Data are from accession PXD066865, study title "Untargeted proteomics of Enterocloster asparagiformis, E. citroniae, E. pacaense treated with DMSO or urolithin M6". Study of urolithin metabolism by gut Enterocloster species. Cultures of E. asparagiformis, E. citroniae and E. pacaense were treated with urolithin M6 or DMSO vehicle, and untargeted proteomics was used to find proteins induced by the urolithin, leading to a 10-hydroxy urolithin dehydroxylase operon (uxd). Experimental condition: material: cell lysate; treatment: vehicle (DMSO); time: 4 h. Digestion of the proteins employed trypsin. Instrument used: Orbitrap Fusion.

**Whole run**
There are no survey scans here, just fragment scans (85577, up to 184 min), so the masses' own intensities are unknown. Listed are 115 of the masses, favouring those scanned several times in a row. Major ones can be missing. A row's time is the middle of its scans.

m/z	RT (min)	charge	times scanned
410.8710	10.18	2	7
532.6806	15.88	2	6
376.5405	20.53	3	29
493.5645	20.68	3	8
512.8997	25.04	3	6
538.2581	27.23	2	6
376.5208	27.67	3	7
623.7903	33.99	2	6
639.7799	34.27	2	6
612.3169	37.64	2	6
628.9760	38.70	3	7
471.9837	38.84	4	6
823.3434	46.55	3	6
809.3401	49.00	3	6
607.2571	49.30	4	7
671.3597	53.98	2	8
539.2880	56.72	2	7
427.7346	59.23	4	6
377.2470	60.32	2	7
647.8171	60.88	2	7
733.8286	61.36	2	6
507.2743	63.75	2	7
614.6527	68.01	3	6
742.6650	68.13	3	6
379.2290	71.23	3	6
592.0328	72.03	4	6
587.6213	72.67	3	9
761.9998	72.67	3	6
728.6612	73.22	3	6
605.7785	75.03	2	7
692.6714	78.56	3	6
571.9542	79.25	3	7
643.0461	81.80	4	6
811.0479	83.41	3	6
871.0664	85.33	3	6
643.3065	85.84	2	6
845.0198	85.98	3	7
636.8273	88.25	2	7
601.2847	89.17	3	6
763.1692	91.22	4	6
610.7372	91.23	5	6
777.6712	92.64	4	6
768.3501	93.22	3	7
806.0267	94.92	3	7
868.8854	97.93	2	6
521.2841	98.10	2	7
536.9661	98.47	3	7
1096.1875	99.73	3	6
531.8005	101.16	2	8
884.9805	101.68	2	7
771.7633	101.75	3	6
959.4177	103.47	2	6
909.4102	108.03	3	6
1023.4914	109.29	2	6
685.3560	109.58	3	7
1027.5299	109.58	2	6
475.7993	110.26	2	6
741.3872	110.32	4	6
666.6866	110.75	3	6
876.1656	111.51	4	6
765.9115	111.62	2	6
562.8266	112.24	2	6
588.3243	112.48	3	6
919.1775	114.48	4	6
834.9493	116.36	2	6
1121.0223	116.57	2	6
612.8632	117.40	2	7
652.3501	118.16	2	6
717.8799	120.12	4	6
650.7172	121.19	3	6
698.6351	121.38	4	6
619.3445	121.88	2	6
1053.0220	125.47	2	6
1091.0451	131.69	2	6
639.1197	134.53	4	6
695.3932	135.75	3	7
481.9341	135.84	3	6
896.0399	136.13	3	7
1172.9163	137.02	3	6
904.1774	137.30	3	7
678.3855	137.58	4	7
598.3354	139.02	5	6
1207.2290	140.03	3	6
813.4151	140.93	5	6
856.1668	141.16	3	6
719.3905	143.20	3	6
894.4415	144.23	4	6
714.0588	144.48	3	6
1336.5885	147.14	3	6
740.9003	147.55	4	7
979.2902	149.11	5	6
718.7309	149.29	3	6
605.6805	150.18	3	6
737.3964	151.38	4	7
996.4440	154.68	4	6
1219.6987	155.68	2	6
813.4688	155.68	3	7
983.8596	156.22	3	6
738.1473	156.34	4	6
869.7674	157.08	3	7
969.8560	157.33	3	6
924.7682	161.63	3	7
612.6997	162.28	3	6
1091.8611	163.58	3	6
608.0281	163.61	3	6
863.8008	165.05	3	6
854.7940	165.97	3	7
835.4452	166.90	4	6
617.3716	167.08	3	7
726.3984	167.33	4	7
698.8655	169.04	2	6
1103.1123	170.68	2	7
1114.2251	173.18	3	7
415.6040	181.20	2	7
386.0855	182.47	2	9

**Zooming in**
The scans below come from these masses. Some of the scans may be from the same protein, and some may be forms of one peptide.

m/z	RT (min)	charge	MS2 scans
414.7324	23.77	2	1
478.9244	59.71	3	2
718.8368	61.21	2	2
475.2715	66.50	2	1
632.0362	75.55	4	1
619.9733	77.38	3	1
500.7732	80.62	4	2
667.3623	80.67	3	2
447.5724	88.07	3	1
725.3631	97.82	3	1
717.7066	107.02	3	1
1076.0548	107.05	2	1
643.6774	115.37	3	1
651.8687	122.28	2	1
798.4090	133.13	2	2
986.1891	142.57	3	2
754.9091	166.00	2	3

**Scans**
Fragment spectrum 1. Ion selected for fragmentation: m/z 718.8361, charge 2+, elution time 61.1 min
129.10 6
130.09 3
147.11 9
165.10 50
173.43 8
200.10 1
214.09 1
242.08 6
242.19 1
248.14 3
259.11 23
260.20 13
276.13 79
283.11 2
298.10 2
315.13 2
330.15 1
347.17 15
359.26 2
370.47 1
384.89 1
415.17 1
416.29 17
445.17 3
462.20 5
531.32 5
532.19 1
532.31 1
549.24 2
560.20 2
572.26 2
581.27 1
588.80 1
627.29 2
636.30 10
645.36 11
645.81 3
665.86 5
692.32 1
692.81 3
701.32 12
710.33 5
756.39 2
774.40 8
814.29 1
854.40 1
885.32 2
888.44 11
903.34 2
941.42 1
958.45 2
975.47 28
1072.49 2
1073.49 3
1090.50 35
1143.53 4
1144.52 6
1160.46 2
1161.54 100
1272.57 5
Sequence: FQADSNENDGVLK
Conf.: secure
Protein: Cof subfamily protein (Haloacid dehalogenase superfamily) (ABID13_000715, A0A3E2VIL7, Enterocloster citroniae)
Marked peaks:
mz,ion
1161.54,y11
276.13,b2
1090.50,y10
975.47,y9
259.11,b2-NH3
416.29,y4
347.17,b3
260.20,y2
645.36,y6
888.44,y8
636.30,y12-H2O²⁺
147.11,y1
774.40,y7
1144.52,y11-NH3
129.10,y1-H2O
462.20,b4
531.32,y5
710.33,precursor-NH3²⁺
1143.53,y11-H2O
130.09,y1-NH3
248.14,a2
445.17,b4-NH3
315.13,internal QAD
756.39,y7-H2O
958.45,y9-NH3
1072.49,y10-H2O
359.26,y3
572.26,y11-H2O²⁺
200.10,internal QA
242.19,y2-H2O
581.27,y11²⁺
330.15,b3-NH3

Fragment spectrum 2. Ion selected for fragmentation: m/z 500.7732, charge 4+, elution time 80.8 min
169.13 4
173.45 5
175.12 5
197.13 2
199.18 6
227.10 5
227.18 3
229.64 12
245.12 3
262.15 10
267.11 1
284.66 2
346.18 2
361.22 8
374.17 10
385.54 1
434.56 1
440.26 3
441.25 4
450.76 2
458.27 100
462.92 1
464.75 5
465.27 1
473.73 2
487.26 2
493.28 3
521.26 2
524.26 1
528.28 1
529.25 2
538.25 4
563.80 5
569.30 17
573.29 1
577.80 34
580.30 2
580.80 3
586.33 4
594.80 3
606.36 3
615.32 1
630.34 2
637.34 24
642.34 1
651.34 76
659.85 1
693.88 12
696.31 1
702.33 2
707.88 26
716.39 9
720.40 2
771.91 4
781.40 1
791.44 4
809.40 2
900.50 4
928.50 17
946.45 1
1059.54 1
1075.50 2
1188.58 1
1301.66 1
Sequence: LIEHINAHPEFIQPVSR
Conf.: secure
Protein: Methionine--tRNA ligase (metG, C0CV54, [Clostridium] asparagiforme)
Marked peaks:
mz,ion
458.27,y4
651.34,b11²⁺
577.80,b10²⁺
707.88,b12²⁺
569.30,y5-NH3
928.50,b8
229.64,y4²⁺
262.15,y2
374.17,internal PEF
361.22,y3
199.18,a2
175.12,y1
227.10,internal PE
464.75,b8²⁺
791.44,b7
441.25,y4-NH3
586.33,y5
771.91,b13²⁺
169.13,internal PV-CO
900.50,a8
493.28,b4
606.36,b5
440.26,y4-H2O
227.18,b2
245.12,y2-NH3
487.26,internal PEFI
284.66,y5-H2O²⁺
197.13,internal PV
720.40,b6
528.28,y9-NH3²⁺
385.54,b10³⁺
615.32,internal PEFIQ
642.34,b11-H2O²⁺
267.11,internal EH
434.56,b11³⁺
1301.66,b11

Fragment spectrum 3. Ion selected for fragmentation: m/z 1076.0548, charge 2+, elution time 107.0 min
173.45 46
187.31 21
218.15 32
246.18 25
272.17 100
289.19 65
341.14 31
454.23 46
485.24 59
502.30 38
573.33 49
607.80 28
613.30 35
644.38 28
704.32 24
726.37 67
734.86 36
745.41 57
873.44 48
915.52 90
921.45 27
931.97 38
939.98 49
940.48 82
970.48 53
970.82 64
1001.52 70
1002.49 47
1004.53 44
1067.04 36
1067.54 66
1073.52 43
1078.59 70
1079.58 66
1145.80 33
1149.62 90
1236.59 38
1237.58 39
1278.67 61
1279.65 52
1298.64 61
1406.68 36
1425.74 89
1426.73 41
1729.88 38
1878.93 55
Sequence: SGKPDQLFEAYGLTAANVAAK
Conf.: secure
Protein: Transketolase, pyridine binding domain protein (CLOSTASPAR_06590, C0DBD5, [Clostridium] asparagiforme)
Marked peaks:
mz,ion
915.52,y10
1149.62,y12
1425.74,y14
940.48,y18²⁺ 13C
1078.59,y11
726.37,b7
1067.54,precursor-NH3²⁺
289.19,y3
1278.67,y13
485.24,b5
745.41,y8
1878.93,y18
939.98,y18²⁺
573.33,y6
873.44,b8
1002.49,b9
454.23,internal PDQL
1073.52,b10
1237.58,b11 13C
931.97,b18²⁺
502.30,y5
1236.59,b11
1406.68,b13
1067.04,precursor-H2O²⁺
613.30,b6
218.15,y2
644.38,y7

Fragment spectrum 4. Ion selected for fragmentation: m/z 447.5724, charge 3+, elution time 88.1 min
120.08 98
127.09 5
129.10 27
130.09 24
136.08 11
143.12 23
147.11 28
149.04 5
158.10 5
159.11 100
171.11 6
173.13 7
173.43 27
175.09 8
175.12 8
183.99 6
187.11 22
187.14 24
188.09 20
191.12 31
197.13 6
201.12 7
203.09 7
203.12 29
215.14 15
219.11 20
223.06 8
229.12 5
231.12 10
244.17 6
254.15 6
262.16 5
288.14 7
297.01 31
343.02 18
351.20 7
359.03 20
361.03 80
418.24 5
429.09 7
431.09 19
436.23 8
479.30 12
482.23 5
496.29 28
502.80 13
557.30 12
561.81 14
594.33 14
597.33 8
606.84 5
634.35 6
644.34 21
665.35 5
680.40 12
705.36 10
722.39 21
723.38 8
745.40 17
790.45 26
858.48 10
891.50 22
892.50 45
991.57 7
Sequence: FAMVGIQDKFGK
Conf.: secure
Protein: Transketolase, pyridine binding domain protein (CLOSTASPAR_06590, C0DBD5, [Clostridium] asparagiforme)
Marked peaks:
mz,ion
120.08,imm F
892.50,y8
191.12,a2
147.11,y1
496.29,y9²⁺
129.10,y1-H2O
130.09,y1-NH3
187.11,y2-NH3
722.39,y6
219.11,b2
561.81,y10²⁺
594.33,y5
479.30,y4
705.36,y6-NH3
597.33,y11²⁺
288.14,internal MVG
351.20,y3
991.57,y9
418.24,y7²⁺

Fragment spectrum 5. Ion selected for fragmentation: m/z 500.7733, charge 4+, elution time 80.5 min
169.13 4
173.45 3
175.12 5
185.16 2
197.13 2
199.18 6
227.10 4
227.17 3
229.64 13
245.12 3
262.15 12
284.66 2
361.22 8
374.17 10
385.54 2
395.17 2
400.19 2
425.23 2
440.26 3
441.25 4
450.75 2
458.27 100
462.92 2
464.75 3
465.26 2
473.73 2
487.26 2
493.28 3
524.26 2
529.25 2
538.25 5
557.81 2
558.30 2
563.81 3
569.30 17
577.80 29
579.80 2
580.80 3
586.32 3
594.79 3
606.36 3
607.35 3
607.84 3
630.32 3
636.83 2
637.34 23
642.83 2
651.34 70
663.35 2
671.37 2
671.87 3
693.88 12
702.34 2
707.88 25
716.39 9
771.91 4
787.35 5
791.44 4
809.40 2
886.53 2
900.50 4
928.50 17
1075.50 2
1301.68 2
The same precursor as scan 2 and at about the same time. The peaks in common include scan 2's b12²⁺, b13²⁺, y1, y2, y3, y4, y4²⁺ and y5.
Sequence: LIEHINAHPEFIQPVSR
Conf.: secure
Protein: Methionine--tRNA ligase (metG, C0CV54, [Clostridium] asparagiforme)
Marked peaks:
mz,ion
458.27,y4
651.34,b11²⁺
577.80,b10²⁺
707.88,b12²⁺
928.50,b8
569.30,y5-NH3
229.64,y4²⁺
262.15,y2
374.17,internal PEF
361.22,y3
199.18,a2
175.12,y1
227.10,internal PE
441.25,y4-NH3
900.50,a8
771.91,b13²⁺
169.13,internal PV-CO
791.44,b7
245.12,y2-NH3
464.75,b8²⁺
606.36,b5
586.32,y5
440.26,y4-H2O
493.28,b4
227.17,b2
487.26,internal PEFI
284.66,y5-H2O²⁺
197.13,internal PV
385.54,b10³⁺
1301.68,b11
642.83,b11-NH3²⁺

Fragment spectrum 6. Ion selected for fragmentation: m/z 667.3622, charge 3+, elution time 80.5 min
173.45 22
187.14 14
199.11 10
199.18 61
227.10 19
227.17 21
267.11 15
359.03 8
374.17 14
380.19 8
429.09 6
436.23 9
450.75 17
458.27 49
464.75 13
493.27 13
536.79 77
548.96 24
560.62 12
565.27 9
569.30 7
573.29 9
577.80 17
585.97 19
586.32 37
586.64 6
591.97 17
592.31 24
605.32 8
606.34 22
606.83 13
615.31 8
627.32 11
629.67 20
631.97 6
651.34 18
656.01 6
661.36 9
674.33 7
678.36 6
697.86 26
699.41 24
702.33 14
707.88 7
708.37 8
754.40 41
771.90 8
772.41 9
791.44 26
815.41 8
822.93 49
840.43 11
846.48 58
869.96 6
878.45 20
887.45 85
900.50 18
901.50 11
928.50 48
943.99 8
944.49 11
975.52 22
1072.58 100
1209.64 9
Same neutral mass as scan 5, in a different charge state and at about the same time. Shared peaks include that scan's b7, b8, b8²⁺, b10²⁺, b11²⁺, b12²⁺, b13²⁺ and y4.
Sequence: LIEHINAHPEFIQPVSR
Conf.: secure
Protein: Methionine--tRNA ligase (metG, C0CV54, [Clostridium] asparagiforme)
Marked peaks:
mz,ion
1072.58,y9
887.45,y15²⁺
536.79,y9²⁺
199.18,a2
846.48,y7
458.27,y4
822.93,y14²⁺
928.50,b8
754.40,y13²⁺
791.44,b7
697.86,y12²⁺
548.96,y14³⁺
592.31,y15³⁺ 13C
699.41,y6
975.52,y8
227.17,b2
629.67,y16³⁺
878.45,y15-H2O²⁺
227.10,internal PE
651.34,b11²⁺
900.50,a8
577.80,b10²⁺
591.97,y15³⁺
267.11,internal EH
374.17,internal PEF
493.27,b4
464.75,b8²⁺
944.49,y16²⁺ 13C
199.11,internal PE-CO
1209.64,y10
772.41,b13²⁺ 13C
661.36,precursor-H2O³⁺
436.23,internal HINA
615.31,internal PEFIQ
380.19,internal IEH
771.90,b13²⁺
605.32,y10²⁺
943.99,y16²⁺
707.88,b12²⁺
569.30,y5-NH3

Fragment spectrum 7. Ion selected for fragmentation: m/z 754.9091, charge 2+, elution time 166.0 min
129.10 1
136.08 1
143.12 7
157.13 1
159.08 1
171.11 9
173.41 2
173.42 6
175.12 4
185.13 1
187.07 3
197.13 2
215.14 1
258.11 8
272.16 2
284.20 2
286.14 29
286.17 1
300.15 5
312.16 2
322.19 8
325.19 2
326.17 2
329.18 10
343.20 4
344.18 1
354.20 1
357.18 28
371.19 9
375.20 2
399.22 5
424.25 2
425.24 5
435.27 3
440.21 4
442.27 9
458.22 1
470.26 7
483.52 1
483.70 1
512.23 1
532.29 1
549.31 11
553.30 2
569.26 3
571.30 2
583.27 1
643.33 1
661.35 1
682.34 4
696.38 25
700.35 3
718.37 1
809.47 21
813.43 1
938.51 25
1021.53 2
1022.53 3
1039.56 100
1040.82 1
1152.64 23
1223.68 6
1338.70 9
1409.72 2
Sequence: VADAITEIFNIFR
Conf.: secure
Protein: Methionine--tRNA ligase (metG, C0CV54, [Clostridium] asparagiforme)
Marked peaks:
mz,ion
1039.56,y8
286.14,b3
357.18,b4
696.38,y5
938.51,y7
1152.64,y9
809.47,y6
549.31,y4
329.18,a4
171.11,b2
1338.70,y11
442.27,a5
371.19,internal ADAI
258.11,internal ADA
322.19,y2
470.26,b5
143.12,a2
1223.68,y10
300.15,internal DAI
175.12,y1
682.34,b7-H2O
700.35,b7
435.27,y3
187.07,internal AD
1022.53,y8-NH3
197.13,internal IT-H2O
553.30,b6-H2O
375.20,internal IFN
571.30,b6
813.43,b8
532.29,y4-NH3
185.13,internal AI
215.14,internal IT
157.13,internal AI-CO
286.17,internal AIT
159.08,internal AD-CO

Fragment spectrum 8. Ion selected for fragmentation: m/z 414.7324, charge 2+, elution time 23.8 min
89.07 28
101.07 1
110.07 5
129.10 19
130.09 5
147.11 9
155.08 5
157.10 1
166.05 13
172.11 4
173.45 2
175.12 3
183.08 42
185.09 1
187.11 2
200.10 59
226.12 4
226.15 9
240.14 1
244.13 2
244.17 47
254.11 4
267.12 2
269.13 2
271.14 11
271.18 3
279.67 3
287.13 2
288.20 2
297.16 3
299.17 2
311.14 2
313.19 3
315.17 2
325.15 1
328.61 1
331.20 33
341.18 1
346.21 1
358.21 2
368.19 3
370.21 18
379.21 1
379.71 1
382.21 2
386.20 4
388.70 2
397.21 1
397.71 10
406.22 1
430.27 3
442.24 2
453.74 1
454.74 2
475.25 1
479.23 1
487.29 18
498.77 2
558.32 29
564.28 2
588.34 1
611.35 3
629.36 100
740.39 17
Sequence: AQAAGVSPK
Conf.: secure
Protein: Methionine--tRNA ligase (metG, C0CV54, [Clostridium] asparagiforme)
Marked peaks:
mz,ion
629.36,y7
200.10,b2
244.17,y2
183.08,b2-NH3
331.20,y3
558.32,y6
129.10,y1-H2O
487.29,y5
370.21,y8-H2O²⁺
740.39,y8-NH3
271.14,b3
147.11,y1
226.15,y2-H2O
130.09,y1-NH3
254.11,b3-NH3
172.11,a2
611.35,y7-H2O
279.67,y6²⁺
313.19,y3-H2O
430.27,y4
187.11,internal VS
299.17,internal AAGV
185.09,internal SP
379.21,y8²⁺
101.07,imm Q
341.18,internal GVSP
325.15,b4-NH3
157.10,internal GV
406.22,precursor-NH3²⁺
Likely co-fragmented peptide: DKAQAHIEAGAK (3+), giving b3 315.17, y4 346.21, y5 475.25, y6 588.34

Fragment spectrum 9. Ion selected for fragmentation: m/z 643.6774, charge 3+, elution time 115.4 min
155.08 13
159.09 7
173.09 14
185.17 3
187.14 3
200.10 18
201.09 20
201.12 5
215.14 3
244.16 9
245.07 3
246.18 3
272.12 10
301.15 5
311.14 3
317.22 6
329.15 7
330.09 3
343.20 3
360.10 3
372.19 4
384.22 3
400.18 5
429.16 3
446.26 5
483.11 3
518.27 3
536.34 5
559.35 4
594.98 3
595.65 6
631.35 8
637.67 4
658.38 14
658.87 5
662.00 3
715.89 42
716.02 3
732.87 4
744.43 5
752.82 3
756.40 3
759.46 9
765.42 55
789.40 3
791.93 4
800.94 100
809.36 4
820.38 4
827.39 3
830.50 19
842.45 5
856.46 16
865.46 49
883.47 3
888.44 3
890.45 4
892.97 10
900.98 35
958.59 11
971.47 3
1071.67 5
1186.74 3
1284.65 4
Sequence: GAAEAVDEDLKATVLEAVK
Conf.: secure
Protein: Methionine--tRNA ligase (metG, C0CV54, [Clostridium] asparagiforme)
Marked peaks:
mz,ion
800.94,y15²⁺
765.42,y14²⁺
865.46,y16²⁺
715.89,y13²⁺
900.98,y17²⁺
201.09,internal AE
830.50,y8
200.10,b3
856.46,y16-H2O²⁺
658.38,y12²⁺
173.09,internal AT
155.08,internal AT-H2O
958.59,y9
272.12,internal AAE
759.46,y7
329.15,b4
317.22,y3
1071.67,y10
536.34,y10²⁺
400.18,b5
301.15,a4
446.26,y4
201.12,internal TV
637.67,precursor-H2O³⁺
372.19,a5
559.35,y5
791.93,y15-H2O²⁺
246.18,y2
311.14,b4-H2O
360.10,internal DED
245.07,internal DE

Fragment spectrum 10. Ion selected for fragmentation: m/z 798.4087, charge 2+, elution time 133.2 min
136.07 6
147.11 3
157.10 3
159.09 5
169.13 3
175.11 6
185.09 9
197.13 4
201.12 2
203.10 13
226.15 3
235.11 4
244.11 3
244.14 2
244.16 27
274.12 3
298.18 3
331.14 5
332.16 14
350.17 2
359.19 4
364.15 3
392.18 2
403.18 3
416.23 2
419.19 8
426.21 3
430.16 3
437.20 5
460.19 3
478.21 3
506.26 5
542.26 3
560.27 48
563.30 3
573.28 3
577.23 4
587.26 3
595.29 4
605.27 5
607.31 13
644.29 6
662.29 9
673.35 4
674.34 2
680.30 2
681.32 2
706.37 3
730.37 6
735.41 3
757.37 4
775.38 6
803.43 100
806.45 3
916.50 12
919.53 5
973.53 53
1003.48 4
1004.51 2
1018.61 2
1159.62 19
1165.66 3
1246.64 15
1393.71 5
Sequence: TTFSWGIPVTFDPK
Conf.: secure
Protein: Methionine--tRNA ligase (metG, C0CV54, [Clostridium] asparagiforme)
Marked peaks:
mz,ion
803.43,y7
973.53,y9
560.27,internal PVTFD
244.16,y2
1159.62,y10
1246.64,y11
332.16,b3-H2O
203.10,b2
607.31,y5
185.09,b2-H2O
662.29,b6-H2O
419.19,b4-H2O
175.11,a2
775.38,b7-H2O
437.20,b4
1393.71,y12
159.09,imm W
331.14,internal SWG
605.27,b5-H2O
506.26,y4
235.11,internal FS
359.19,y3
197.13,internal PV
478.21,internal FSWG
226.15,y2-H2O
169.13,internal PV-CO
364.15,internal TFD
298.18,internal PVT
274.12,internal SW
147.11,y1
244.11,internal WG
706.37,y6
680.30,b6
201.12,internal VT
350.17,b3

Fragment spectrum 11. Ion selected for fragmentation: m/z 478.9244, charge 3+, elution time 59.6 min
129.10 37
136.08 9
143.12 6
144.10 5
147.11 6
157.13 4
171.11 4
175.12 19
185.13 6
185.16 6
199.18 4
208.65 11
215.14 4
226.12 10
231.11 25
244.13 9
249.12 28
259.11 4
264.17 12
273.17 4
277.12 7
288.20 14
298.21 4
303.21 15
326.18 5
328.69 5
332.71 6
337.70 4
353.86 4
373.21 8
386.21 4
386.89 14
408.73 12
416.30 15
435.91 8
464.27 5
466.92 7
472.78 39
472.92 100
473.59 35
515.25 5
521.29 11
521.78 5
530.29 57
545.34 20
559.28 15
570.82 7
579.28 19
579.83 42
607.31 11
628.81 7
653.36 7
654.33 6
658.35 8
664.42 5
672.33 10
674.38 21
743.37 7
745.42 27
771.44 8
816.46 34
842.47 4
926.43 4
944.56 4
Sequence: EFVDKAAEEIKR
Conf.: secure
Protein: Methionine--tRNA ligase (metG, C0CV54, [Clostridium] asparagiforme)
Marked peaks:
mz,ion
472.92,precursor-H2O³⁺
530.29,y9²⁺
579.83,y10²⁺
472.78,y8²⁺
816.46,y7
249.12,a2
745.42,y6
674.38,y5
545.34,y4
175.12,y1
416.30,y3
303.21,y2
386.89,y10³⁺
408.73,y7²⁺
264.17,y4-H2O²⁺
208.65,y3²⁺
521.29,y9-H2O²⁺
672.33,b6-H2O
244.13,internal DK
373.21,y6²⁺
435.91,y11³⁺
743.37,b7-H2O
277.12,b2
653.36,y11²⁺
570.82,y10-H2O²⁺
328.69,y5-H2O²⁺
464.27,y8-NH3²⁺
521.78,y9-NH3²⁺
259.11,b2-H2O
386.21,internal DKAA
337.70,y5²⁺
944.56,y8
353.86,y9³⁺
273.17,y4²⁺

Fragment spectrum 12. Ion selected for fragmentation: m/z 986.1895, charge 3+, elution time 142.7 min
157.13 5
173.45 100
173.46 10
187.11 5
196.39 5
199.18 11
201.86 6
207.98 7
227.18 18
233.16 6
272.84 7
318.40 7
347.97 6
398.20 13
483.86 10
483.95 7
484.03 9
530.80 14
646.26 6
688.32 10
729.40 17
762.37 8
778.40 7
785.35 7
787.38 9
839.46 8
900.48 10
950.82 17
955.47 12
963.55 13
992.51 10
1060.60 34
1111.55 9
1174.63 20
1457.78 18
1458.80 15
Sequence: LIVSDVDGTLVQDGSPSVNPQVFDTILK
Conf.: uncertain
Protein: Cof subfamily protein (Haloacid dehalogenase superfamily) (ABID13_000715, A0A3E2VIL7, Enterocloster citroniae), if the peptide is right
Marked peaks:
mz,ion
1060.60,y9
1174.63,y10
1457.78,y13
227.18,b2
729.40,y13²⁺
530.80,y9²⁺
963.55,y8
398.20,internal PSVN
199.18,a2
900.48,b9
688.32,internal PQVFDT

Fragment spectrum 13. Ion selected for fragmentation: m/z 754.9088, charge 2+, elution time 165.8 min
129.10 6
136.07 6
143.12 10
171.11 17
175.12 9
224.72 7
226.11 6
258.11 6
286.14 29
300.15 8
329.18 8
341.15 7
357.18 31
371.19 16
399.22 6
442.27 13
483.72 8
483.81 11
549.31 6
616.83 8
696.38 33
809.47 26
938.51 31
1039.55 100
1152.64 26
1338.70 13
The same precursor as scan 7 and at about the same time. The peaks in common include scan 7's y1, y4, y5, y6, y7, y8, y9 and y11.
Sequence: VADAITEIFNIFR
Conf.: secure
Protein: Methionine--tRNA ligase (metG, C0CV54, [Clostridium] asparagiforme)
Marked peaks:
mz,ion
1039.55,y8
696.38,y5
938.51,y7
357.18,b4
286.14,b3
809.47,y6
1152.64,y9
171.11,b2
371.19,internal ADAI
1338.70,y11
143.12,a2
175.12,y1
329.18,a4
300.15,internal DAI
549.31,y4
258.11,internal ADA

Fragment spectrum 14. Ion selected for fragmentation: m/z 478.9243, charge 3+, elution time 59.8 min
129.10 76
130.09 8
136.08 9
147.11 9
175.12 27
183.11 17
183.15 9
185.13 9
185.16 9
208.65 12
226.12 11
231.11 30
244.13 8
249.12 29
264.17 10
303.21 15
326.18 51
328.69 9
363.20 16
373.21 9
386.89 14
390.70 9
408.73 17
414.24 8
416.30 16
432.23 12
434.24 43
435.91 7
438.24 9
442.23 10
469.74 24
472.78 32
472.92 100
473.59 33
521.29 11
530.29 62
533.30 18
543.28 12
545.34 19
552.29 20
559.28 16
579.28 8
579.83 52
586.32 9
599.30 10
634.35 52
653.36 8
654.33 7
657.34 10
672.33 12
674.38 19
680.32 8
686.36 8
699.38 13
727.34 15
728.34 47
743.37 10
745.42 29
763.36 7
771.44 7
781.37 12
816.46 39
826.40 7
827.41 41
The same precursor as scan 11 and at about the same time. Shared peaks include scan 11's y7, y7²⁺, y8²⁺, y9²⁺, y10²⁺, y10³⁺, y11²⁺ and y11³⁺.
Sequence: EFVDKAAEEIKR
Conf.: secure
Protein: Methionine--tRNA ligase (metG, C0CV54, [Clostridium] asparagiforme)
Marked peaks:
mz,ion
472.92,precursor-H2O³⁺
530.29,y9²⁺
579.83,y10²⁺
816.46,y7
472.78,y8²⁺
249.12,a2
745.42,y6
175.12,y1
545.34,y4
674.38,y5
408.73,y7²⁺
416.30,y3
303.21,y2
386.89,y10³⁺
208.65,y3²⁺
672.33,b6-H2O
521.29,y9-H2O²⁺
264.17,y4-H2O²⁺
743.37,b7-H2O
373.21,y6²⁺
328.69,y5-H2O²⁺
244.13,internal DK
653.36,y11²⁺
414.24,internal VDKA
435.91,y11³⁺

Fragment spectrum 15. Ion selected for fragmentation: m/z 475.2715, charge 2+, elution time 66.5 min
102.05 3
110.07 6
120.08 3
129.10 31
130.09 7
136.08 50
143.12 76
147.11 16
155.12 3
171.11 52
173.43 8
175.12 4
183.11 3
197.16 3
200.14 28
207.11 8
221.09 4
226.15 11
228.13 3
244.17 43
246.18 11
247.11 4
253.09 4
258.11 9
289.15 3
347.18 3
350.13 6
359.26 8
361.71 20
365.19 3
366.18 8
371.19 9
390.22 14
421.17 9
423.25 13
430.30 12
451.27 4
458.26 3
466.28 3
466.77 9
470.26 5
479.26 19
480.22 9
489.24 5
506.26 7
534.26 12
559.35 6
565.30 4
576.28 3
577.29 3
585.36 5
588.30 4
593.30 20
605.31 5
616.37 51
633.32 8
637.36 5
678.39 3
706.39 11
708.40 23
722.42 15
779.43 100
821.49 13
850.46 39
Sequence: VAYGEALVK
Conf.: secure
Protein: Transketolase, pyridine binding domain protein (CLOSTASPAR_06590, C0DBD5, [Clostridium] asparagiforme)
Marked peaks:
mz,ion
779.43,y7
143.12,a2
171.11,b2
616.37,y6
136.08,imm Y
850.46,y8
129.10,y1-H2O
147.11,y1
390.22,y7²⁺
430.30,y4
246.18,y2
421.17,internal AYGE
371.19,internal GEAL
258.11,internal GEA
359.26,y3
130.09,y1-NH3
559.35,y5
350.13,internal YGE
221.09,internal YG
102.05,imm E
Likely co-fragmented peptide: NIHDLIPK (2+), giving b2 228.13, y2 244.17, b3 365.19, b4 480.22, y5 585.36, b5 593.30, b6 706.39, y6 722.42

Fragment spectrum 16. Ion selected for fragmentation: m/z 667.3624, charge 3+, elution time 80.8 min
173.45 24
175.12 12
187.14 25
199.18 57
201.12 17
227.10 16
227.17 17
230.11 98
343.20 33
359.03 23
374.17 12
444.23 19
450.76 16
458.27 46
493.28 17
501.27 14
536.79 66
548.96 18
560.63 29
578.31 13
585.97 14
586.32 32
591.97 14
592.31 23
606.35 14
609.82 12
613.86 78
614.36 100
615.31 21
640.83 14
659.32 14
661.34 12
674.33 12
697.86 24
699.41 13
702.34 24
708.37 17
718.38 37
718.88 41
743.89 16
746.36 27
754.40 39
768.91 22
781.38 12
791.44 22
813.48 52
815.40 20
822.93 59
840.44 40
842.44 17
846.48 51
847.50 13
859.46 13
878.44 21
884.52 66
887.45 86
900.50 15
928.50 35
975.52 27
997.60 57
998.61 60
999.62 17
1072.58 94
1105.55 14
The same precursor as scan 6 and at about the same time. Shared peaks include scan 6's y9, y9²⁺, y12²⁺, y13²⁺, y14²⁺, y14³⁺, y15²⁺ and y15³⁺.
Sequence: LIEHINAHPEFIQPVSR
Conf.: secure
Protein: Methionine--tRNA ligase (metG, C0CV54, [Clostridium] asparagiforme)
Marked peaks:
mz,ion
1072.58,y9
887.45,y15²⁺
536.79,y9²⁺
822.93,y14²⁺
199.18,a2
846.48,y7
458.27,y4
754.40,y13²⁺
928.50,b8
586.32,y5
975.52,y8
697.86,y12²⁺
592.31,y15³⁺ 13C
791.44,b7
878.44,y15-H2O²⁺
548.96,y14³⁺
493.28,b4
227.17,b2
900.50,a8
591.97,y15³⁺
699.41,y6
175.12,y1
374.17,internal PEF

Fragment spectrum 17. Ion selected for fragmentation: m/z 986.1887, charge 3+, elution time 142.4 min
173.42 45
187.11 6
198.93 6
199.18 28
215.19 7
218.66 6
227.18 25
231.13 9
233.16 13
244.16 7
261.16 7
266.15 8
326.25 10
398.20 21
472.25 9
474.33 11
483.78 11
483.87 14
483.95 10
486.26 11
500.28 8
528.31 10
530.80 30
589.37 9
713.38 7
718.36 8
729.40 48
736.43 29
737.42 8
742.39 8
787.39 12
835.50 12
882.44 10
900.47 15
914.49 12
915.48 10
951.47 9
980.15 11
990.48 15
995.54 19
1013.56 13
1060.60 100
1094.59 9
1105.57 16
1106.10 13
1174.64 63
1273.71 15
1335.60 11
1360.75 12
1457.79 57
Sequence: LIVSDVDGTLVQDGSPSVNPQVFDTILK
Conf.: secure
Protein: Cof subfamily protein (Haloacid dehalogenase superfamily) (ABID13_000715, A0A3E2VIL7, Enterocloster citroniae)
Marked peaks:
mz,ion
1060.60,y9
1174.64,y10
1457.79,y13
729.40,y13²⁺
530.80,y9²⁺
736.43,y6
199.18,a2
227.18,b2
398.20,internal PSVN
995.54,b10-H2O
900.47,b9
1273.71,y11
1013.56,b10
835.50,y7
1360.75,y12
474.33,y4
528.31,b5
882.44,b9-H2O
326.25,b3
589.37,y5
1094.59,b11-H2O
742.39,b7
187.11,internal VS

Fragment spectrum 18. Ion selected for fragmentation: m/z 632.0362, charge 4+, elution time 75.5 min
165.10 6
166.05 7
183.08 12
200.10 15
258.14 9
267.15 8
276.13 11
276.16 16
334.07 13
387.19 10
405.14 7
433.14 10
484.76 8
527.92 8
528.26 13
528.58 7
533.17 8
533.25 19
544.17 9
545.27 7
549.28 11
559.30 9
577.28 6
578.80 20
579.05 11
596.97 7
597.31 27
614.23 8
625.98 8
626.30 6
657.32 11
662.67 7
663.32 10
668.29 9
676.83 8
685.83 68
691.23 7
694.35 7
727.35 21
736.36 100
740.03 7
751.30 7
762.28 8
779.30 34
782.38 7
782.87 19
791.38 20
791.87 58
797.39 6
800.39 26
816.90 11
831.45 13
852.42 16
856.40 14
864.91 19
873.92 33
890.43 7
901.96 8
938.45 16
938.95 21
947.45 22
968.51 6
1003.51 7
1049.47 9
Sequence: AQGC[+58.0055]DVFFQTGTDEHGQKIEEK
Conf.: probable
Protein: Methionine--tRNA ligase (metG, C0CV54, [Clostridium] asparagiforme)
Marked peaks:
mz,ion
736.36,y13²⁺
685.83,y12²⁺
791.87,y14-NH3²⁺
779.30,b7
873.92,y15²⁺
800.39,y14²⁺
947.45,y16²⁺
727.35,y13-H2O²⁺
938.95,y16-H2O²⁺ 13C
791.38,y14-H2O²⁺
864.91,y15-H2O²⁺
938.45,y16-H2O²⁺
276.16,y2
200.10,b2
831.45,y7
334.07,internal GC[+58.0055]D
183.08,b2-NH3
657.32,y11²⁺
549.28,y9²⁺
433.14,internal GC[+58.0055]DV
387.19,y3-H2O
258.14,y2-H2O
533.17,b5
676.83,y12-H2O²⁺
762.28,b7-NH3
484.76,y8²⁺
614.23,b6-H2O
751.30,a7
968.51,y8

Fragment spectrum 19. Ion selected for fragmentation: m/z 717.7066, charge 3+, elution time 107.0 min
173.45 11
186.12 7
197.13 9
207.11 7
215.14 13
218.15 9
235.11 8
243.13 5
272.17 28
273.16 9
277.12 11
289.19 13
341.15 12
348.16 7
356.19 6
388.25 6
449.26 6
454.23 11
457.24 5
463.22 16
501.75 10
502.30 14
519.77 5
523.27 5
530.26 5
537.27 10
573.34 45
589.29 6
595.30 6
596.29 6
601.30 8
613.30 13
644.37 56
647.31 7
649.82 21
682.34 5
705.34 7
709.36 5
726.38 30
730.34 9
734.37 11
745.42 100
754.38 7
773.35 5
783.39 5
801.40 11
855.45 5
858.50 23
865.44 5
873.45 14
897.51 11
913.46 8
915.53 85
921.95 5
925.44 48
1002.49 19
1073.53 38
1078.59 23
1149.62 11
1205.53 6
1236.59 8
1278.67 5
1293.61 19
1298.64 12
The same neutral mass as scan 3, at another charge and at about the same time. Shared peaks include scan 3's y5, y6, y7, y8, y10, y11, y12 and y13.
Sequence: SGKPDQLFEAYGLTAANVAAK
Conf.: secure
Protein: Transketolase, pyridine binding domain protein (CLOSTASPAR_06590, C0DBD5, [Clostridium] asparagiforme)
Marked peaks:
mz,ion
745.42,y8
915.53,y10
644.37,y7
573.34,y6
1073.53,b10
726.38,b7
858.50,y9
1078.59,y11
1293.61,b12
1002.49,b9
502.30,y5
873.45,b8
215.14,internal LT
289.19,y3
341.15,internal PDQ
454.23,internal PDQL
277.12,internal FE
1149.62,y12
897.51,y10-H2O
537.27,b10²⁺
501.75,b9²⁺
218.15,y2
730.34,internal PDQLFE
197.13,internal LT-H2O
273.16,b3
601.30,internal PDQLF
1236.59,b11
235.11,internal AY
348.16,internal FEA
754.38,b14²⁺
186.12,internal GK
207.11,internal AY-CO
647.31,b12²⁺
449.26,y10-H2O²⁺
388.25,y4
356.19,internal AANV
709.36,b7-NH3
855.45,b8-H2O
1278.67,y13

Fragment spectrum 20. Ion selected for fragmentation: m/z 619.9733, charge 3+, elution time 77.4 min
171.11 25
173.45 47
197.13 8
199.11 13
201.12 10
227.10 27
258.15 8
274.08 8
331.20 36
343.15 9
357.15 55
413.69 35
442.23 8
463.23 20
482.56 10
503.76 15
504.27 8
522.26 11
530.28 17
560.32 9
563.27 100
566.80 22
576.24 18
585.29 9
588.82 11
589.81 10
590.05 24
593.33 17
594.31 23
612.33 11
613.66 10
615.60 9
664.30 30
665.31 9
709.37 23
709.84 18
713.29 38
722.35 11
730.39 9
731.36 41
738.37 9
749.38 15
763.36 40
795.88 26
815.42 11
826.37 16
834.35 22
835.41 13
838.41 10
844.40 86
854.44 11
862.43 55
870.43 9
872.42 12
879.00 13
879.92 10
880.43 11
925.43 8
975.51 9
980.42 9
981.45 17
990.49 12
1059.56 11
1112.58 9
Sequence: VAPEYADHIVVC[+58.0055]TAPSK
Conf.: probable
Protein: cysteine-S-conjugate beta-lyase (CLOSTASPAR_01261, C0CWA7, [Clostridium] asparagiforme)
Marked peaks:
mz,ion
563.27,y15³⁺
844.40,y15²⁺
862.43,y8
731.36,y13²⁺
763.36,y7
713.29,internal PEYADH
331.20,y3
664.30,y6
795.88,y14²⁺
171.11,b2
722.35,y13-H2O²⁺
879.92,y16²⁺
975.51,y9
1112.58,y10

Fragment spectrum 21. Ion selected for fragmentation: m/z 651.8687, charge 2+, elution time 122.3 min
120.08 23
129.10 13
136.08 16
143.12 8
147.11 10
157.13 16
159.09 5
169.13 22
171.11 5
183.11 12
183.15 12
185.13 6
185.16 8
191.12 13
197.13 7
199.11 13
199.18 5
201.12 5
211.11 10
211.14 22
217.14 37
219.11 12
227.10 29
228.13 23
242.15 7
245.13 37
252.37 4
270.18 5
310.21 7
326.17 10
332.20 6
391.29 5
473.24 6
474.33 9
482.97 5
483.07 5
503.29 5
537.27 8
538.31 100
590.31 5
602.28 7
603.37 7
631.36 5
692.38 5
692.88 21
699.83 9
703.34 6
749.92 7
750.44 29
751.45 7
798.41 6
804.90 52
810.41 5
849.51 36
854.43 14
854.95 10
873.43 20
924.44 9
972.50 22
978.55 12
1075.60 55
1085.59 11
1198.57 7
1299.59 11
Sequence: INPEVFETILK
Conf.: secure
Protein: a variant or close relative of Cof subfamily protein (Haloacid dehalogenase superfamily) (ABID13_000715, A0A3E2VIL7, Enterocloster citroniae)
Marked peaks:
mz,ion
538.31,y9²⁺
1075.60,y9
849.51,y7
750.44,y6
120.08,imm F
228.13,b2
129.10,y1-H2O
978.55,y8
326.17,internal PEV
211.11,b2-NH3
147.11,y1
474.33,y4
603.37,y5
473.24,internal PEVF

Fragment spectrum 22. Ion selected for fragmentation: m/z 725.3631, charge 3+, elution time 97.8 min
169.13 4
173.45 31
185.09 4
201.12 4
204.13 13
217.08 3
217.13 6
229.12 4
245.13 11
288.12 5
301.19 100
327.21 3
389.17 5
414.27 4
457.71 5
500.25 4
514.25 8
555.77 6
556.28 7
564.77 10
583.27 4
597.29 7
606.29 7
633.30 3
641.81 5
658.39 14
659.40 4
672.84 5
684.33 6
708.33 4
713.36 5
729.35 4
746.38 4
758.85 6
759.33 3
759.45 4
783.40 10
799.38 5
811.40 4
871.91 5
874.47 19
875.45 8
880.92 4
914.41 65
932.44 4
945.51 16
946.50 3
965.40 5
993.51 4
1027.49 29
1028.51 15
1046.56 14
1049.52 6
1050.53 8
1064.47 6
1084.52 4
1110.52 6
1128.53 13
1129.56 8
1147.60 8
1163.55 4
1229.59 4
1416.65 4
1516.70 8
Sequence: VARPVC[+58.0055]DDITTADTPFIPGK
Conf.: probable
Protein: Transketolase, pyridine binding domain protein (CLOSTASPAR_06590, C0DBD5, [Clostridium] asparagiforme)
Marked peaks:
mz,ion
301.19,y3
914.41,b8
1027.49,b9
874.47,y8
945.51,y9
658.39,y6
1046.56,y10
204.13,y2
1128.53,b10
245.13,internal PF
564.77,b10²⁺
1516.70,b14
514.25,b9²⁺
1147.60,y11
606.29,b11-H2O²⁺
217.13,internal PF-CO
758.85,b14²⁺
555.77,b10-H2O²⁺
1110.52,b10-H2O
799.38,b7
457.71,b8²⁺
641.81,b12-H2O²⁺
288.12,internal TAD
871.91,b16-H2O²⁺
389.17,internal TTAD
880.92,b16²⁺
201.12,internal DI-CO
759.45,y7
1229.59,b11
229.12,internal DI
414.27,y4
708.33,b13²⁺
327.21,b3
217.08,internal DT

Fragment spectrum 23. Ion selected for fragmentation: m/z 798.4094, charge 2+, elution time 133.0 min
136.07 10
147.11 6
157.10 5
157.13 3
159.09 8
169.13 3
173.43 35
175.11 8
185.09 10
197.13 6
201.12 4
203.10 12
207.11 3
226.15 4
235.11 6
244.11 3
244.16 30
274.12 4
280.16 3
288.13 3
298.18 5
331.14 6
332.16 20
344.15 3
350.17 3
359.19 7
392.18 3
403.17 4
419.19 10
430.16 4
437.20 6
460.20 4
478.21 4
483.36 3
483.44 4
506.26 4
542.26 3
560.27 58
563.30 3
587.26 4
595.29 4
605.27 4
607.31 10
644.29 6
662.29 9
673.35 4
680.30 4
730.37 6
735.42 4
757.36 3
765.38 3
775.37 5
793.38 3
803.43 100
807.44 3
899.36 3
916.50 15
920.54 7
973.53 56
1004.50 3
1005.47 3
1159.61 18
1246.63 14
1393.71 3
The same precursor as scan 10 and at about the same time. Shared peaks include scan 10's y3, y4, y5, y7, y9, y10, y11 and y12.
Sequence: TTFSWGIPVTFDPK
Conf.: secure
Protein: Methionine--tRNA ligase (metG, C0CV54, [Clostridium] asparagiforme)
Marked peaks:
mz,ion
803.43,y7
560.27,internal PVTFD
973.53,y9
244.16,y2
332.16,b3-H2O
1159.61,y10
916.50,y8
1246.63,y11
203.10,b2
607.31,y5
185.09,b2-H2O
419.19,b4-H2O
662.29,b6-H2O
159.09,imm W
175.11,a2
359.19,y3
437.20,b4
197.13,internal PV
147.11,y1
331.14,internal SWG
235.11,internal FS
775.37,b7-H2O
298.18,internal PVT
605.27,b5-H2O
506.26,y4
226.15,y2-H2O
274.12,internal SW
201.12,internal VT
680.30,b6
793.38,b7
169.13,internal PV-CO
350.17,b3
244.11,internal WG
207.11,internal FS-CO
1393.71,y12
280.16,internal PVT-H2O

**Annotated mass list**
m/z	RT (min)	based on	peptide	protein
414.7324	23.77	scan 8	AQAAGVSPK	metG
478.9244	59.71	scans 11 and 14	EFVDKAAEEIKR	metG
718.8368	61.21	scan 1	FQADSNENDGVLK	Cof subfamily protein (Haloacid dehalogenase superfamily) (A0A3E2VIL7)
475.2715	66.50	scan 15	VAYGEALVK	Transketolase, pyridine binding domain protein (C0DBD5)
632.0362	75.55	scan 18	AQGC[+58.0055]DVFFQTGTDEHGQKIEEK	metG
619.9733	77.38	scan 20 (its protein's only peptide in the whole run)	VAPEYADHIVVC[+58.0055]TAPSK	cysteine-S-conjugate beta-lyase (C0CWA7) (rests on one peptide)
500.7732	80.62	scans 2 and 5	LIEHINAHPEFIQPVSR	metG
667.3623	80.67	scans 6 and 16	LIEHINAHPEFIQPVSR	metG
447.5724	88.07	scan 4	FAMVGIQDKFGK	Transketolase, pyridine binding domain protein (C0DBD5)
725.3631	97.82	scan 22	VARPVC[+58.0055]DDITTADTPFIPGK	Transketolase, pyridine binding domain protein (C0DBD5)
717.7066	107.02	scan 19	SGKPDQLFEAYGLTAANVAAK	Transketolase, pyridine binding domain protein (C0DBD5)
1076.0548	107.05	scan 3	SGKPDQLFEAYGLTAANVAAK	Transketolase, pyridine binding domain protein (C0DBD5)
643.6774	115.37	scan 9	GAAEAVDEDLKATVLEAVK	metG
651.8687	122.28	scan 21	INPEVFETILK	a variant or close relative of Cof subfamily protein (Haloacid dehalogenase superfamily) (A0A3E2VIL7)
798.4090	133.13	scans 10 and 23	TTFSWGIPVTFDPK	metG
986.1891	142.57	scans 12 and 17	LIVSDVDGTLVQDGSPSVNPQVFDTILK	Cof subfamily protein (Haloacid dehalogenase superfamily) (A0A3E2VIL7)
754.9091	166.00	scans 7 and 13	VADAITEIFNIFR	metG

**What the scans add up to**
- Scans 1, 17 and 21: 3 peptides of Cof subfamily protein (Haloacid dehalogenase superfamily) (ABID13_000715, A0A3E2VIL7, Enterocloster citroniae) or of its close relatives. Scan 12 may belong here too.
- Scans 2, 5, 6, 7, 8, 9, 10, 11, 13, 14, 16, 18 and 23: 7 peptides of Methionine--tRNA ligase (metG, C0CV54, [Clostridium] asparagiforme). These scans cover residues 42-84, 174-190, 211-224, 382-400 and 411-423 of its 660 residues.
- Scans 3, 4, 15, 19 and 22: 4 peptides of Transketolase, pyridine binding domain protein (CLOSTASPAR_06590, C0DBD5, [Clostridium] asparagiforme). These scans cover residues 7-15, 161-180 and 270-302 of its 308 residues.